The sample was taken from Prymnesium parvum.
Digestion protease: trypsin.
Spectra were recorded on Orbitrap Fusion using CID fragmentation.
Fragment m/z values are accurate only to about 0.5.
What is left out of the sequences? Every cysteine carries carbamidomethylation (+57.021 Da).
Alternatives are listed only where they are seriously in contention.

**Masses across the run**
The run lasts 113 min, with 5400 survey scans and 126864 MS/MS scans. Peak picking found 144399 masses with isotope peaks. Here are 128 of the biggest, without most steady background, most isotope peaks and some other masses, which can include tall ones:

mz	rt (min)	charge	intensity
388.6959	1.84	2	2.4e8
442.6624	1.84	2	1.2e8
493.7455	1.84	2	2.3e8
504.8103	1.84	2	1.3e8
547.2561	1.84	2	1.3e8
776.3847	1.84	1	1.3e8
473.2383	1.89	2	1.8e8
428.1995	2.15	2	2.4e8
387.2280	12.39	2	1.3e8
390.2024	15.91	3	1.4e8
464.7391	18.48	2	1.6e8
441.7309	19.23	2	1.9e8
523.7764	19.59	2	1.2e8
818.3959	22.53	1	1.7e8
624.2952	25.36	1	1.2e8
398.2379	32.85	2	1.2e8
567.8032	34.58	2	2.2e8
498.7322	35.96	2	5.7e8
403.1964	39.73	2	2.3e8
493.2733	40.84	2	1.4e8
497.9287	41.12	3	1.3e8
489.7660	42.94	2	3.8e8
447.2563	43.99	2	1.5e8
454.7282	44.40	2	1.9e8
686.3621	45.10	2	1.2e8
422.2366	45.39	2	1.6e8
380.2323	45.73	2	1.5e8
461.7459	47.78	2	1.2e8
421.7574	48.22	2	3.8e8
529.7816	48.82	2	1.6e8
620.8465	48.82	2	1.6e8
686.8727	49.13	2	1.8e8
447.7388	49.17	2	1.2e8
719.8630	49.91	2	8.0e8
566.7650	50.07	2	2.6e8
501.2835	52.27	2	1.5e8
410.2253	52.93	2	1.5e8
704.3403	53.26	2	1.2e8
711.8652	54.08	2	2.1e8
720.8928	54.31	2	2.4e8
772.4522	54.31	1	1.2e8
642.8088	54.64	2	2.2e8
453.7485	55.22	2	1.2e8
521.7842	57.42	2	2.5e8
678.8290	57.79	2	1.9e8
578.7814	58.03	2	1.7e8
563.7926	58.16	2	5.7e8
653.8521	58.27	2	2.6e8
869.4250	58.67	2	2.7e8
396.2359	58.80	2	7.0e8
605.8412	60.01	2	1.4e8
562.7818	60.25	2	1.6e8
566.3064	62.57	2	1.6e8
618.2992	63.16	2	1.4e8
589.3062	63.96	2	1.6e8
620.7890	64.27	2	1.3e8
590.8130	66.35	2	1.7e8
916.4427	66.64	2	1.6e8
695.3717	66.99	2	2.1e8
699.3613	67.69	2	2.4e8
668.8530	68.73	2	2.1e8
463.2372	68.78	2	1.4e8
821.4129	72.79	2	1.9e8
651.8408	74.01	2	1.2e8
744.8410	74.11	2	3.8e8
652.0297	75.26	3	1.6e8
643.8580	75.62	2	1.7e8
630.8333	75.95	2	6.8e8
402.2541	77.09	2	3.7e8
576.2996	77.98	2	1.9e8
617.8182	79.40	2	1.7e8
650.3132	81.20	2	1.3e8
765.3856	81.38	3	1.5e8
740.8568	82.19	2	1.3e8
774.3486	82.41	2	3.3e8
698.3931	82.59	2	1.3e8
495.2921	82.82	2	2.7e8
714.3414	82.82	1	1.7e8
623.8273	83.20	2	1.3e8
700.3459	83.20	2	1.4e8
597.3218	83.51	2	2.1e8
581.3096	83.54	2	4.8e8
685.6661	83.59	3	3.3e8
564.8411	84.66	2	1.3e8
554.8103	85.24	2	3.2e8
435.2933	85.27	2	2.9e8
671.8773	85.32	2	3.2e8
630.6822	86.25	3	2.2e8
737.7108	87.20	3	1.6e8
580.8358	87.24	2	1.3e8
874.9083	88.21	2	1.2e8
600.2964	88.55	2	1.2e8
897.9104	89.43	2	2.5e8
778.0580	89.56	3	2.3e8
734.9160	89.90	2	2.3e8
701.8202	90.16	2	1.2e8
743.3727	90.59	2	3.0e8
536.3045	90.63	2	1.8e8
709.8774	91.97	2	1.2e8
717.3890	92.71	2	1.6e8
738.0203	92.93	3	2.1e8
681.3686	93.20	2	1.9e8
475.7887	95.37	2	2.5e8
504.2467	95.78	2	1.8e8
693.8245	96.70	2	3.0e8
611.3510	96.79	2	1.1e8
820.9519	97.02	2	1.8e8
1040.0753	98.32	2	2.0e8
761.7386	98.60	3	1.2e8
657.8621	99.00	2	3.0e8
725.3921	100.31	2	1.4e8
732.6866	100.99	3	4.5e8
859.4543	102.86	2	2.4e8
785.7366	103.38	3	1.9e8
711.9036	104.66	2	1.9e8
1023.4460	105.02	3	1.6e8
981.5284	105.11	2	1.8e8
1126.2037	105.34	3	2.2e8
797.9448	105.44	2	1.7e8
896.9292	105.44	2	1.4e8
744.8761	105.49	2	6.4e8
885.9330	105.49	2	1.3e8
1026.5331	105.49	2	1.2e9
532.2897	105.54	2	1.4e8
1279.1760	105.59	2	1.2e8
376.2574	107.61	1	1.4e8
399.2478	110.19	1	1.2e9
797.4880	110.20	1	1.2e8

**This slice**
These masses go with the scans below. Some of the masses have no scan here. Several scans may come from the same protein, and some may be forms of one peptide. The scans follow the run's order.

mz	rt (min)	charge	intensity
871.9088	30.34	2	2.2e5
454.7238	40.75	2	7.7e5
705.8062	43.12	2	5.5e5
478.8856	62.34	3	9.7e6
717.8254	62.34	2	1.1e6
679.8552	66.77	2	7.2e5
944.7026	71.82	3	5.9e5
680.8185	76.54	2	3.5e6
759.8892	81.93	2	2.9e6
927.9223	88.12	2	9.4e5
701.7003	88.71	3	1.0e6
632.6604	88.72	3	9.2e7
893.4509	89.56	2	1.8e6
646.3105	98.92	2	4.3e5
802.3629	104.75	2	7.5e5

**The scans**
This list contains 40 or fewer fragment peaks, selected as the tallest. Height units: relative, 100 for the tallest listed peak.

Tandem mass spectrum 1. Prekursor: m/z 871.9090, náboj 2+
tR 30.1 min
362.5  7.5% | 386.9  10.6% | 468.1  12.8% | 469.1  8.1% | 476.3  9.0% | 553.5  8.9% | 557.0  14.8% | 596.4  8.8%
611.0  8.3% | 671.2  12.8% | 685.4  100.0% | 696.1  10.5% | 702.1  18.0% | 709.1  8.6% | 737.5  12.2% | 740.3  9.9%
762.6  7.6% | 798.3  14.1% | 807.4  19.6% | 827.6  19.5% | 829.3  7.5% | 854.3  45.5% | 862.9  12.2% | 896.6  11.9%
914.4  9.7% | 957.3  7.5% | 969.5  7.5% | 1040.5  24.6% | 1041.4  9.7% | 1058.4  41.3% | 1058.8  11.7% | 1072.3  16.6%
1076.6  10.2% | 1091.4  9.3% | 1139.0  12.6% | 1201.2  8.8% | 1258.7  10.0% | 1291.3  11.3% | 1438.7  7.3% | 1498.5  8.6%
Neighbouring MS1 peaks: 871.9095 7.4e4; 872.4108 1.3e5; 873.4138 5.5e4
Top candidate: AVVASGGENEGSPPEGASK
Estimated confidence: 0.99
Fragment matches: [(671.2, "b8"), (685.4, "y7"), (702.1, "y15²⁺"), (737.5, "y16²⁺"), (829.3, "y9"), (862.9, "parent-H2O²⁺"), (914.4, "b10"), (1040.5, "b12-H2O"), (1058.4, "b12"), (1072.3, "y11"), (1258.7, "y13"), (1438.7, "b16")]

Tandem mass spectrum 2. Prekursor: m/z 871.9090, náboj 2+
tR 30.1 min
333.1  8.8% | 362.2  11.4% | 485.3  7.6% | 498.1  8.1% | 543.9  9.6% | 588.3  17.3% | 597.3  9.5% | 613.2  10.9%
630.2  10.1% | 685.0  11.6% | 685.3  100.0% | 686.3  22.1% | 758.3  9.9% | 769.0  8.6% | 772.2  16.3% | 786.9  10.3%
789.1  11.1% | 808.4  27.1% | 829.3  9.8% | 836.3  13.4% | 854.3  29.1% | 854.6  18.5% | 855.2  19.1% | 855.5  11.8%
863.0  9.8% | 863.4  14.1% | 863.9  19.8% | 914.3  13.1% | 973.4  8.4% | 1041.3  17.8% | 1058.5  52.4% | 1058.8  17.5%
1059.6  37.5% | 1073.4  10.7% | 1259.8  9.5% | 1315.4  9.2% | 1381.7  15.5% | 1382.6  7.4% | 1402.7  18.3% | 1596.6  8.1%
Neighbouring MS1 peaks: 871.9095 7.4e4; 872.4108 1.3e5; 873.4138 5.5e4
The same precursor as scan 1 and at about the same time. Recurring here: that scan's b10, b12, y7 and y9.
Top candidate: AVVASGGENEGSPPEGASK
Estimated confidence: 0.99
Fragment matches: [(362.2, "y4"), (485.3, "b6"), (588.3, "y6"), (630.2, "y13²⁺"), (685.3, "y7"), (686.3, "y7+i"), (772.2, "y8"), (786.9, "y17²⁺"), (829.3, "y9"), (836.3, "y18²⁺"), (863.0, "parent-H2O²⁺"), (914.3, "b10"), (1041.3, "b12-NH3"), (1058.5, "b12"), (1315.4, "y14"), (1381.7, "b15"), (1382.6, "b15+i"), (1402.7, "y15"), (1596.6, "b18")]

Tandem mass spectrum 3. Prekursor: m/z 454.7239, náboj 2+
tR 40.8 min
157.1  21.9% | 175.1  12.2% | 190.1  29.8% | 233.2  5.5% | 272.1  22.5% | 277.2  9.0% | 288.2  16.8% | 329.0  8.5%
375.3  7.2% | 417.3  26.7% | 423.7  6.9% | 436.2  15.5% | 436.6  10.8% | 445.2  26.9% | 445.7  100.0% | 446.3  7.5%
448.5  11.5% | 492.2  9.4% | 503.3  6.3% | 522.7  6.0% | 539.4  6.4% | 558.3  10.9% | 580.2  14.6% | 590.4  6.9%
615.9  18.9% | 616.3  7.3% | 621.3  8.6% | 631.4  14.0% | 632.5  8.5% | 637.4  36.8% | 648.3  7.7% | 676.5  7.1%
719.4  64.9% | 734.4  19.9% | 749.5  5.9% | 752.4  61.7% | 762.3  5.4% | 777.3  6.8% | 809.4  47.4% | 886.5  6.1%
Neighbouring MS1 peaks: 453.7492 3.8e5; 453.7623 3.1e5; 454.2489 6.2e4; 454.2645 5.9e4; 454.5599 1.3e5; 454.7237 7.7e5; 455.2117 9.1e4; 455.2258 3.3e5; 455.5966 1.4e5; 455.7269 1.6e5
Top candidate: VGDGYELR
Estimated confidence: 0.99
Fragment matches: [(157.1, "b2"), (175.1, "y1"), (272.1, "b3"), (288.2, "y2"), (329.0, "b4"), (417.3, "y3"), (445.7, "parent-H2O²⁺"), (492.2, "b5"), (580.2, "y4"), (621.3, "b6"), (637.4, "y5"), (734.4, "b7"), (752.4, "y6"), (809.4, "y7")]

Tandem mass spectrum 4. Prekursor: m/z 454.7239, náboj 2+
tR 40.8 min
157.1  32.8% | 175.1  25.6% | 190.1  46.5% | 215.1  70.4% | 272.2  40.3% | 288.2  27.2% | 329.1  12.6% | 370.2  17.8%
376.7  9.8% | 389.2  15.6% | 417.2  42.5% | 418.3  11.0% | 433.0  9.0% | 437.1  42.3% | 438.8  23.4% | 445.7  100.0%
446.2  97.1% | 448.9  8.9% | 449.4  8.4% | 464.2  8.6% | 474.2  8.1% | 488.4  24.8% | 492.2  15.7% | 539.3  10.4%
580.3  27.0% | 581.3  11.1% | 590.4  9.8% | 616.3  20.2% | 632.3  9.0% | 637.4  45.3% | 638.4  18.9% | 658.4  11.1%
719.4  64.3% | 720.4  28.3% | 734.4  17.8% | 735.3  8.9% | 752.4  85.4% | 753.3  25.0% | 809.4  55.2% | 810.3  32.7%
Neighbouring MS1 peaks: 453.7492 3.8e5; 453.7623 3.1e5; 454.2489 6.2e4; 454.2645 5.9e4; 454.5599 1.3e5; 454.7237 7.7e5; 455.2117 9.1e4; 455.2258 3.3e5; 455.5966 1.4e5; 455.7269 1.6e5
Same precursor as scan 3 and at about the same time. Recurring here: scan 3's b7, y1, y2, y3, y4, y5, y6 and y7.
Top candidate: VGDGYELR
Estimated confidence: 0.99
Fragment matches: [(157.1, "b2"), (175.1, "y1"), (272.2, "b3"), (288.2, "y2"), (329.1, "b4"), (376.7, "y6²⁺"), (417.2, "y3"), (418.3, "y3+i"), (445.7, "parent-H2O²⁺"), (464.2, "a5"), (474.2, "b5-H2O"), (492.2, "b5"), (580.3, "y4"), (581.3, "y4+i"), (637.4, "y5"), (638.4, "y5+i"), (734.4, "b7"), (735.3, "b7+i"), (752.4, "y6"), (753.3, "y6+i"), (809.4, "y7"), (810.3, "y7+i")]

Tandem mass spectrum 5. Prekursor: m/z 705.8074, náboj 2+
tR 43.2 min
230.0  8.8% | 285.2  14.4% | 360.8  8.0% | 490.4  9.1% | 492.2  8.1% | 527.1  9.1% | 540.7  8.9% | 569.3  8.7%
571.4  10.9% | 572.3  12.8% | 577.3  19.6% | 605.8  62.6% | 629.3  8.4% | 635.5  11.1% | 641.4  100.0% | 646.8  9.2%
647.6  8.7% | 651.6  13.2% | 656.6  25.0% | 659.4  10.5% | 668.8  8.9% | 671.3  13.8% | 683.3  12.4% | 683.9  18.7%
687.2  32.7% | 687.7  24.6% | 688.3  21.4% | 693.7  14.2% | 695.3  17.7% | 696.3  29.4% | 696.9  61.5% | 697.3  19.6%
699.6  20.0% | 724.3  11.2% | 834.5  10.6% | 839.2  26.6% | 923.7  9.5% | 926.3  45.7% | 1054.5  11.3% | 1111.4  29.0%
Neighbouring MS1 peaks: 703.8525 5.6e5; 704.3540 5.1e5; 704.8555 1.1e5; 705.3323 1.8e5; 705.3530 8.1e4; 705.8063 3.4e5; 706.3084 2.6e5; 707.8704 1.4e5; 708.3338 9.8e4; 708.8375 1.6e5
Top candidate: AEVGQSDFSEGER
Estimated confidence: 0.99
Fragment matches: [(490.4, "y4"), (572.3, "b6"), (577.3, "y5"), (605.8, "y11²⁺"), (687.2, "b7"), (696.9, "parent-H2O²⁺"), (724.3, "y6"), (834.5, "b8"), (839.2, "y7"), (926.3, "y8"), (1054.5, "y9"), (1111.4, "y10")]

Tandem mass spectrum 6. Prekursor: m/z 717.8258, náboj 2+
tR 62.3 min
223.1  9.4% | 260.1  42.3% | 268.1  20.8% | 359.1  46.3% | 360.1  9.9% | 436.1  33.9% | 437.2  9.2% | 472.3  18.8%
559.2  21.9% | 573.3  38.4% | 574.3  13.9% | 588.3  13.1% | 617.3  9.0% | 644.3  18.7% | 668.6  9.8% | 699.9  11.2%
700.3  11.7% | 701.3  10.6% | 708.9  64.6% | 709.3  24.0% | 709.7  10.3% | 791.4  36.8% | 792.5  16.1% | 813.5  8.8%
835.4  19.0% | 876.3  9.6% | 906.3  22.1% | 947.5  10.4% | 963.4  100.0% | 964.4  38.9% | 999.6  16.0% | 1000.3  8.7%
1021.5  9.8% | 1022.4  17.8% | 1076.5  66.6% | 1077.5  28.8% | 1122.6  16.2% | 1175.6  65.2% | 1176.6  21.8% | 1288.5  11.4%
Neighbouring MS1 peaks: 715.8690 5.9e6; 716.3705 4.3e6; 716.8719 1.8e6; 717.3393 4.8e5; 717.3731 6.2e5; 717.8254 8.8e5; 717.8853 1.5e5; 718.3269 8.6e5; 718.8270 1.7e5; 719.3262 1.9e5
Top candidate: VCVLGDAFHCEK
Estimated confidence: 0.99
Fragment matches: [(260.1, "b2"), (359.1, "b3"), (360.1, "b3+i"), (436.1, "y3"), (437.2, "y3+i"), (472.3, "b4"), (573.3, "y4"), (574.3, "y4+i"), (588.3, "y10²⁺"), (644.3, "b6"), (668.6, "y11²⁺"), (708.9, "parent-H2O²⁺"), (791.4, "y6"), (792.5, "y6+i"), (906.3, "y7"), (963.4, "y8"), (964.4, "y8+i"), (999.6, "b9"), (1076.5, "y9"), (1077.5, "y9+i"), (1175.6, "y10"), (1176.6, "y10+i"), (1288.5, "b11")]

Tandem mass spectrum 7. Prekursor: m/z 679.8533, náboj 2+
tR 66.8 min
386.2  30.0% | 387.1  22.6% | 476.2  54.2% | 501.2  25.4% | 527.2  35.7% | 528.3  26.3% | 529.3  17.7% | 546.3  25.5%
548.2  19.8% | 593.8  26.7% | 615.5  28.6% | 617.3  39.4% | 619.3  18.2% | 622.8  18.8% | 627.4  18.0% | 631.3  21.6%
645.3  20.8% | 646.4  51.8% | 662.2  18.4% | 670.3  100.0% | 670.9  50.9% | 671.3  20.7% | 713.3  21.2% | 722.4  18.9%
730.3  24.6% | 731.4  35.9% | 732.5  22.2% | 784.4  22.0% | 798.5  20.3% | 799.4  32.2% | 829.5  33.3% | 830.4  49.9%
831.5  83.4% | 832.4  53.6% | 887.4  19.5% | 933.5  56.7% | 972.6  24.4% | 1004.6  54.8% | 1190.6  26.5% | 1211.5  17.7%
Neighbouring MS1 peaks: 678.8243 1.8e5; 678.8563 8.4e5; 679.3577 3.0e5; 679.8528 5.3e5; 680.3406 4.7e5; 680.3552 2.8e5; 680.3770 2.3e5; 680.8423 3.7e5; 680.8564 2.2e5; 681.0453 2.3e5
Top candidate: APSVATWAVNQSK
Estimated confidence: 0.98
Fragment matches: [(476.2, "y4"), (527.2, "b6"), (646.4, "y6"), (670.9, "parent-H2O²⁺"), (713.3, "b7"), (784.4, "b8"), (832.4, "y7"), (933.5, "y8"), (1004.6, "y9"), (1190.6, "y11")]

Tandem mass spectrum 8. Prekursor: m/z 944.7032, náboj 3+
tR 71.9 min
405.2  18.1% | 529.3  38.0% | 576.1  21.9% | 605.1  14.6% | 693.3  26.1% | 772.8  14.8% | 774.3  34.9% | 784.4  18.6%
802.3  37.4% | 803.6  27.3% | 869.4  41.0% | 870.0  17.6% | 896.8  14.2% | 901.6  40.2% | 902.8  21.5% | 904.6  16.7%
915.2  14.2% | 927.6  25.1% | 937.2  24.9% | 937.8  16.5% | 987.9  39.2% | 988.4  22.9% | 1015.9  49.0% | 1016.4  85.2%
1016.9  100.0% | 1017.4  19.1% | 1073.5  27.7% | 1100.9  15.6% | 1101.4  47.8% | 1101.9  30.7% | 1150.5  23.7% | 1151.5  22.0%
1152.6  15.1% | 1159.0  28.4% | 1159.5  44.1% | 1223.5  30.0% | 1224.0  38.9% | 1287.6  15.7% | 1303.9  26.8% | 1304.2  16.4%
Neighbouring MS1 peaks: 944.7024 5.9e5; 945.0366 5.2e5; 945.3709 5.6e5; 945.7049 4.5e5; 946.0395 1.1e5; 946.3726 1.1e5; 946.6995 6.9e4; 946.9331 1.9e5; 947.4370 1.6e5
Top candidate: AGVCEDGLGTASGICAYGSDCSDCGHR
Estimated confidence: 0.90
Fragment matches: [(529.3, "y4"), (576.1, "y10²⁺"), (772.8, "y13²⁺ or y22³⁺"), (784.4, "b8-H2O"), (802.3, "b8"), (869.4, "y24³⁺"), (901.6, "y16²⁺"), (937.2, "y17²⁺"), (988.4, "y8-H2O"), (1015.9, "y19²⁺"), (1101.4, "y21²⁺"), (1150.5, "y10"), (1159.0, "y22²⁺")]

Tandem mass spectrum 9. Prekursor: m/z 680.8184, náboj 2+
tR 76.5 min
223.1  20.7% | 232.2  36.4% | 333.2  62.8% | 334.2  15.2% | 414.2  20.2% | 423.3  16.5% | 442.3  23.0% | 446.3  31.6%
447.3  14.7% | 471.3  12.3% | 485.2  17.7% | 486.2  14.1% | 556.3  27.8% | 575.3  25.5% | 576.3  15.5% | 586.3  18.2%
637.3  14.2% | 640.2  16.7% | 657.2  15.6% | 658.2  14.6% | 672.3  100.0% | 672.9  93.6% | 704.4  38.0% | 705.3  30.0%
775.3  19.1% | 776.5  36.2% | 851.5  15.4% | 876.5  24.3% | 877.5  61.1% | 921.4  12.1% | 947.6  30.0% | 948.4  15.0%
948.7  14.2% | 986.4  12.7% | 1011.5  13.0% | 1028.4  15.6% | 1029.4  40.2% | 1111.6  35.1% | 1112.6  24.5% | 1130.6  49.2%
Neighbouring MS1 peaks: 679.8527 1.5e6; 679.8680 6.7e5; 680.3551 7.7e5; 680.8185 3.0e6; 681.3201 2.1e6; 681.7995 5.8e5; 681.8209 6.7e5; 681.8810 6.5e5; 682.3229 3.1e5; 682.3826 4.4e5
Top candidate: SYYATAEELTGR
Estimated confidence: 0.99
Fragment matches: [(223.1, "a2"), (232.2, "y2"), (333.2, "y3"), (414.2, "b3"), (446.3, "y4"), (485.2, "b4"), (556.3, "y10²⁺"), (575.3, "y5"), (586.3, "b5"), (637.3, "y11²⁺"), (672.3, "parent-H2O²⁺"), (704.4, "y6"), (876.5, "y8"), (947.6, "y9"), (1028.4, "b9"), (1111.6, "b10-H2O"), (1112.6, "b10-H2O+i")]

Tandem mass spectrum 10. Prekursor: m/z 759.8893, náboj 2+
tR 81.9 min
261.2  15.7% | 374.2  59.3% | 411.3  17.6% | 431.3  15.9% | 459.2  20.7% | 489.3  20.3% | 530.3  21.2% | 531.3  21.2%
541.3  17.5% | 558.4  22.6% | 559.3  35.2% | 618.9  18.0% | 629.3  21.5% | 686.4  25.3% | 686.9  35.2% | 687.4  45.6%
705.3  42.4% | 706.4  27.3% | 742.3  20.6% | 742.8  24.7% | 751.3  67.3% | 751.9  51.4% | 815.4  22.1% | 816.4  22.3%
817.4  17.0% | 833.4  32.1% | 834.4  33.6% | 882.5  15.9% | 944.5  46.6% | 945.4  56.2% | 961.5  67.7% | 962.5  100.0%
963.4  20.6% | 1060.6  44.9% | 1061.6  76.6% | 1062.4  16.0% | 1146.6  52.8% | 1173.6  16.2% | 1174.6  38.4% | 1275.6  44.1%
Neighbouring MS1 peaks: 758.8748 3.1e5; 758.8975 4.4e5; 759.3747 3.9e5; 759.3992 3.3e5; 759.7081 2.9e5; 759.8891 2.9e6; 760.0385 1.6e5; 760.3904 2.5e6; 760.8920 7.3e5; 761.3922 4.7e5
Top candidate: FPTLVQQSEDLGGK
Estimated confidence: 0.99
Fragment matches: [(261.2, "y3"), (374.2, "y4"), (431.3, "a4"), (459.2, "b4"), (489.3, "y5"), (530.3, "a5"), (541.3, "b5-NH3"), (558.4, "b5"), (686.4, "b6"), (705.3, "y7"), (751.3, "parent-H2O²⁺"), (815.4, "y8-H2O"), (816.4, "y8-NH3"), (833.4, "y8"), (944.5, "y9-NH3"), (961.5, "y9"), (1060.6, "y10"), (1173.6, "y11")]

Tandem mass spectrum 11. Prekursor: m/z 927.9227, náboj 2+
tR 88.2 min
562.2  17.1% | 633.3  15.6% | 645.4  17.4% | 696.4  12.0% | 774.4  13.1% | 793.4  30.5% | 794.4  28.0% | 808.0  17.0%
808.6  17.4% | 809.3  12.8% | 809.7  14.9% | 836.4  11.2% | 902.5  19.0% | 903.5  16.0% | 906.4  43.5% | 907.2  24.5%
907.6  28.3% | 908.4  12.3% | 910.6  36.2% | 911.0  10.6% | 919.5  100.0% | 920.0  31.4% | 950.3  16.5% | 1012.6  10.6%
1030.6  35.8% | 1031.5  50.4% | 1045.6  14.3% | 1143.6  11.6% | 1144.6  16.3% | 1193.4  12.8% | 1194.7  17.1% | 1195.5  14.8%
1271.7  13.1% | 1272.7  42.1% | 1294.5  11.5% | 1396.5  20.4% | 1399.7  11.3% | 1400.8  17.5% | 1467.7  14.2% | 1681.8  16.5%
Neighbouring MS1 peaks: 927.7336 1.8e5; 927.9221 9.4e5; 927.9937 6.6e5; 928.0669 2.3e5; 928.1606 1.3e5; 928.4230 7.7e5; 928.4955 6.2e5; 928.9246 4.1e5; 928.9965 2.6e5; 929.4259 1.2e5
Top candidate: LAGFASDGMVLCASNADR
Estimated confidence: 0.90
Fragment matches: [(562.2, "y5"), (633.3, "y6"), (793.4, "y7"), (836.4, "y16²⁺"), (906.4, "y8"), (907.2, "y8+i"), (1193.4, "y11")]

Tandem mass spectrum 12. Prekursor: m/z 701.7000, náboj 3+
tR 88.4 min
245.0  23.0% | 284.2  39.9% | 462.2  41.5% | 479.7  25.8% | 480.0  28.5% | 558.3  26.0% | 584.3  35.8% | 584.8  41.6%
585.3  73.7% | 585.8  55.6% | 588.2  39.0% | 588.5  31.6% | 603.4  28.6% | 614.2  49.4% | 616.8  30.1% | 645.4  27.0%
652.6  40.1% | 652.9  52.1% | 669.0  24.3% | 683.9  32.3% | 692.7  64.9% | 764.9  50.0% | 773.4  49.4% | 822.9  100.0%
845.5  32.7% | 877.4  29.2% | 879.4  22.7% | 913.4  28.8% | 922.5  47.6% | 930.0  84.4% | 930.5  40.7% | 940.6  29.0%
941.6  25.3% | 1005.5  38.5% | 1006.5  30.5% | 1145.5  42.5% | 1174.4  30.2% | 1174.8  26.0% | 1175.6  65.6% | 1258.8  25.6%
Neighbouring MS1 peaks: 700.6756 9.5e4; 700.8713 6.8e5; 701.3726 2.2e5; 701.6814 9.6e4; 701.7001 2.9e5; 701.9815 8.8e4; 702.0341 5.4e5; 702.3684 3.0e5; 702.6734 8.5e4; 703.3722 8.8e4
Top candidate: FPTLVQQSEDLGGKVDEIK
Estimated confidence: 0.99
Fragment matches: [(245.0, "b2"), (480.0, "y9²⁺"), (558.3, "b5"), (603.4, "y5"), (645.4, "y12²⁺"), (652.9, "y18³⁺"), (773.4, "y14²⁺"), (822.9, "y15²⁺"), (845.5, "y8"), (879.4, "y16²⁺"), (913.4, "b17-H2O²⁺"), (922.5, "b17²⁺"), (930.0, "y17²⁺"), (940.6, "y9-H2O"), (1145.5, "b10"), (1258.8, "b11")]

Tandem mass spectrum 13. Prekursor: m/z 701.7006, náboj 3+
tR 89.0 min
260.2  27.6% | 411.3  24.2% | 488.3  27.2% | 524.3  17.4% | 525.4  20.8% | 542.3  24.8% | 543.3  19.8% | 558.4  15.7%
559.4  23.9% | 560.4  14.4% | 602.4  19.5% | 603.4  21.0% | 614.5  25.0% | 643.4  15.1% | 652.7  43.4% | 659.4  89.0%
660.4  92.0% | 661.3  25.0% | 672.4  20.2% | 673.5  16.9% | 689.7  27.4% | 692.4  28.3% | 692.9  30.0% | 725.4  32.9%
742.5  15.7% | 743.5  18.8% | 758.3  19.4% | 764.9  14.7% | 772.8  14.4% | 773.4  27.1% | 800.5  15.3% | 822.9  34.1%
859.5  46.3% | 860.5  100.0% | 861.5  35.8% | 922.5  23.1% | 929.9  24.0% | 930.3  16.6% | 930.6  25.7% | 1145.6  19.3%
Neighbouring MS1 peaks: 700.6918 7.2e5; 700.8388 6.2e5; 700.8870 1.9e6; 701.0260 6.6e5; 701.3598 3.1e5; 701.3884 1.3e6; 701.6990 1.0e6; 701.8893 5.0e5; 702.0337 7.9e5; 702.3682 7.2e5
Same precursor as scan 12. Recurring here: scan 12's b5, b10, b17²⁺, y5, y14²⁺, y15²⁺, y17²⁺ and y18³⁺.
Top candidate: FPTLVQQSEDLGGKVDEIK
Estimated confidence: 0.90
Fragment matches: [(260.2, "y2"), (558.4, "b5"), (603.4, "y5"), (652.7, "y18³⁺"), (773.4, "y14²⁺"), (800.5, "b15²⁺"), (822.9, "y15²⁺"), (922.5, "b17²⁺"), (929.9, "y17²⁺"), (1145.6, "b10")]

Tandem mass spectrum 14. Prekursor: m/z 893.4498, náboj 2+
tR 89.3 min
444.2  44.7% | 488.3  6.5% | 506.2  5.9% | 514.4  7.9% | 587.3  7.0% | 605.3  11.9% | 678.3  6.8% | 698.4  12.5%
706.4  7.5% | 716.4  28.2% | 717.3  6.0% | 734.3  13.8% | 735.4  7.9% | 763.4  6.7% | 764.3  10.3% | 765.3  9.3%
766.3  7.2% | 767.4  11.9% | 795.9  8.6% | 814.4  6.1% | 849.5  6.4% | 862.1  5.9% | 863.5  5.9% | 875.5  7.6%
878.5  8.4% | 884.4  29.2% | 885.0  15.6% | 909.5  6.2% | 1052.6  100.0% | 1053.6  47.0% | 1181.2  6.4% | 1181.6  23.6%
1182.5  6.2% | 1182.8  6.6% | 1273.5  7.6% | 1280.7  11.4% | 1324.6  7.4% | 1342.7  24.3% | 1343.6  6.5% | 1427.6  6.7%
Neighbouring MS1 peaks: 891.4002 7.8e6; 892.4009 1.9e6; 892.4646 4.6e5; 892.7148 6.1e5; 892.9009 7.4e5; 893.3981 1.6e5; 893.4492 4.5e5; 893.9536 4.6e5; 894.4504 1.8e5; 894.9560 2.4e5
Top candidate: STVAFVEPPLDSVPGDR
Estimated confidence: 0.90
Fragment matches: [(444.2, "y4"), (488.3, "b5-H2O"), (506.2, "b5"), (587.3, "b6-H2O"), (605.3, "b6"), (706.4, "a7"), (716.4, "b7-H2O"), (734.3, "b7"), (735.4, "b7+i"), (814.4, "b8-NH3"), (884.4, "parent-H2O²⁺"), (1052.6, "y10"), (1053.6, "y10+i"), (1181.6, "y11"), (1182.5, "y11+i"), (1280.7, "y12"), (1324.6, "b13-H2O"), (1342.7, "b13"), (1343.6, "b13+i"), (1427.6, "y13")]

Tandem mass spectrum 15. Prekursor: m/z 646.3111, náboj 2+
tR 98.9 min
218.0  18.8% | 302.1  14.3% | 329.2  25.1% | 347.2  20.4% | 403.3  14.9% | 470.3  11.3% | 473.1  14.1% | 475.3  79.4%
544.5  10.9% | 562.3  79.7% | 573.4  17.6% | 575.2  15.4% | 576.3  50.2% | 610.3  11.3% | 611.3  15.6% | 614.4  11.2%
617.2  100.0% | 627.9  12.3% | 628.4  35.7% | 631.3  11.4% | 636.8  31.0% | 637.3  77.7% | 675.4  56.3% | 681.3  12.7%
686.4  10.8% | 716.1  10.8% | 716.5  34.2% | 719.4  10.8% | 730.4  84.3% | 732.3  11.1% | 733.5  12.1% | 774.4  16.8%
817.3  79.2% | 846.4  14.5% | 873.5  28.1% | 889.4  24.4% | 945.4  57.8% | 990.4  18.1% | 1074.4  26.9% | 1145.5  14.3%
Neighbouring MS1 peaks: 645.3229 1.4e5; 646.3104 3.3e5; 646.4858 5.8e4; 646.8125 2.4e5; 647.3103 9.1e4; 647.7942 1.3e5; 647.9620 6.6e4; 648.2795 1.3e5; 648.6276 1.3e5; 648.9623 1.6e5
Top candidate: (+27.99)-CITDVLSGAEAK
Estimated confidence: 0.90
Fragment matches: [(218.0, "y2"), (302.1, "b2"), (329.2, "y3-H2O or y7-H2O²⁺"), (347.2, "y3"), (403.3, "b3"), (475.3, "y5"), (562.3, "y6"), (617.2, "b5"), (637.3, "parent-H2O²⁺"), (675.4, "y7"), (730.4, "b6"), (774.4, "y8"), (817.3, "b7"), (846.4, "a8"), (889.4, "y9"), (945.4, "b9"), (990.4, "y10"), (1074.4, "b10"), (1145.5, "b11")]

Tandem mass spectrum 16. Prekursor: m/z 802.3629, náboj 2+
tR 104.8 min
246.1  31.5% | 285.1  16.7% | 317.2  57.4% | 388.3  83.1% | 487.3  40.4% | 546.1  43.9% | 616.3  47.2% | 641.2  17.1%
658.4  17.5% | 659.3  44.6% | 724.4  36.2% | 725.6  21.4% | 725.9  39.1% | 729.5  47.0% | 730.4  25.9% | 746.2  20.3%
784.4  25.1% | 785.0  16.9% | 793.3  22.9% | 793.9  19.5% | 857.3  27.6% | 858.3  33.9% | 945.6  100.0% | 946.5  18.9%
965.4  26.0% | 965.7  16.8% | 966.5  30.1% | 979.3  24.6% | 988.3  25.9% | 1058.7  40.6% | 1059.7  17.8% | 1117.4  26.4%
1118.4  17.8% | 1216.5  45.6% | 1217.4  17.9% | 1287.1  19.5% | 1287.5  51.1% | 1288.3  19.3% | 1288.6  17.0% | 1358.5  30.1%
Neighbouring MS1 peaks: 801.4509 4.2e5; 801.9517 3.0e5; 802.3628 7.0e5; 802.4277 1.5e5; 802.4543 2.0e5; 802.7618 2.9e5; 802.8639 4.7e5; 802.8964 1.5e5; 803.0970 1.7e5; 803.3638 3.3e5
Top candidate: RSGEGGEEEGALDAAR
Estimated confidence: 0.90
Fragment matches: [(246.1, "y2"), (317.2, "y3"), (487.3, "b5"), (616.3, "y6"), (724.4, "y15²⁺"), (784.4, "b8-H2O or y8-H2O"), (793.3, "parent-H2O²⁺"), (988.3, "b10"), (1117.4, "y11"), (1118.4, "y11+i"), (1287.5, "b13"), (1288.3, "b13+i"), (1358.5, "b14")]

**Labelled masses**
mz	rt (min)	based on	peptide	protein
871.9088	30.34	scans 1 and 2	AVVASGGENEGSPPEGASK	Uncharacterized protein (A0AB34JSF4)
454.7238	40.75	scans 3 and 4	VGDGYELR	SOUL heme-binding protein (A0AB34IQI0)
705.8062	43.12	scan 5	AEVGQSDFSEGER	EF-hand domain-containing protein (A0AB34IKD0)
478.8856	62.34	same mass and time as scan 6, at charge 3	VCVLGDAFHCEK	Ribosomal protein (A0AB34J902)
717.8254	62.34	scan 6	VCVLGDAFHCEK	Ribosomal protein (A0AB34J902)
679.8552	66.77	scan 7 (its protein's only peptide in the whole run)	APSVATWAVNQSK	CRAL-TRIO domain-containing protein (A0AB34JKK3) (rests on one peptide)
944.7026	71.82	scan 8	AGVCEDGLGTASGICAYGSDCSDCGHR	EF-hand domain-containing protein (A0AB34IKD0)
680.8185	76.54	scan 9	SYYATAEELTGR	tRNA-binding domain-containing protein (A0AB34ILP3)
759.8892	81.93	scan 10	FPTLVQQSEDLGGK	Ribosomal protein (A0AB34J902)
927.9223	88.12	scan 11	LAGFASDGMVLCASNADR	tRNA-binding domain-containing protein (A0AB34ILP3)
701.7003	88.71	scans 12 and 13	FPTLVQQSEDLGGKVDEIK	Ribosomal protein (A0AB34J902)
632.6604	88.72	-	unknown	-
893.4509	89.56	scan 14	STVAFVEPPLDSVPGDR	tRNA-binding domain-containing protein (A0AB34ILP3)
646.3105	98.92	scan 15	(+27.99)-CITDVLSGAEAK	Ribosomal protein (A0AB34J902)
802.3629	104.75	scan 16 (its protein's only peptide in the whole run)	RSGEGGEEEGALDAAR	monoamine oxidase (A0AB34JA36) (rests on one peptide)

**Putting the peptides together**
- Scans 5 and 8: 2 peptides of EF-hand domain-containing protein (AB1Y20_011777, A0AB34IKD0). These scans cover residues 122-148 and 720-732 of its 765 residues.
- Scans 6, 10, 12, 13 and 15: 4 peptides of Ribosomal protein (AB1Y20_002405, A0AB34J902). These scans cover residues 12-23, 64-75 and 133-151 of its 216 residues.
- Scans 9, 11 and 14: 3 peptides of tRNA-binding domain-containing protein (AB1Y20_011108, A0AB34ILP3). These scans cover residues 104-115 and 128-162 of its 224 residues.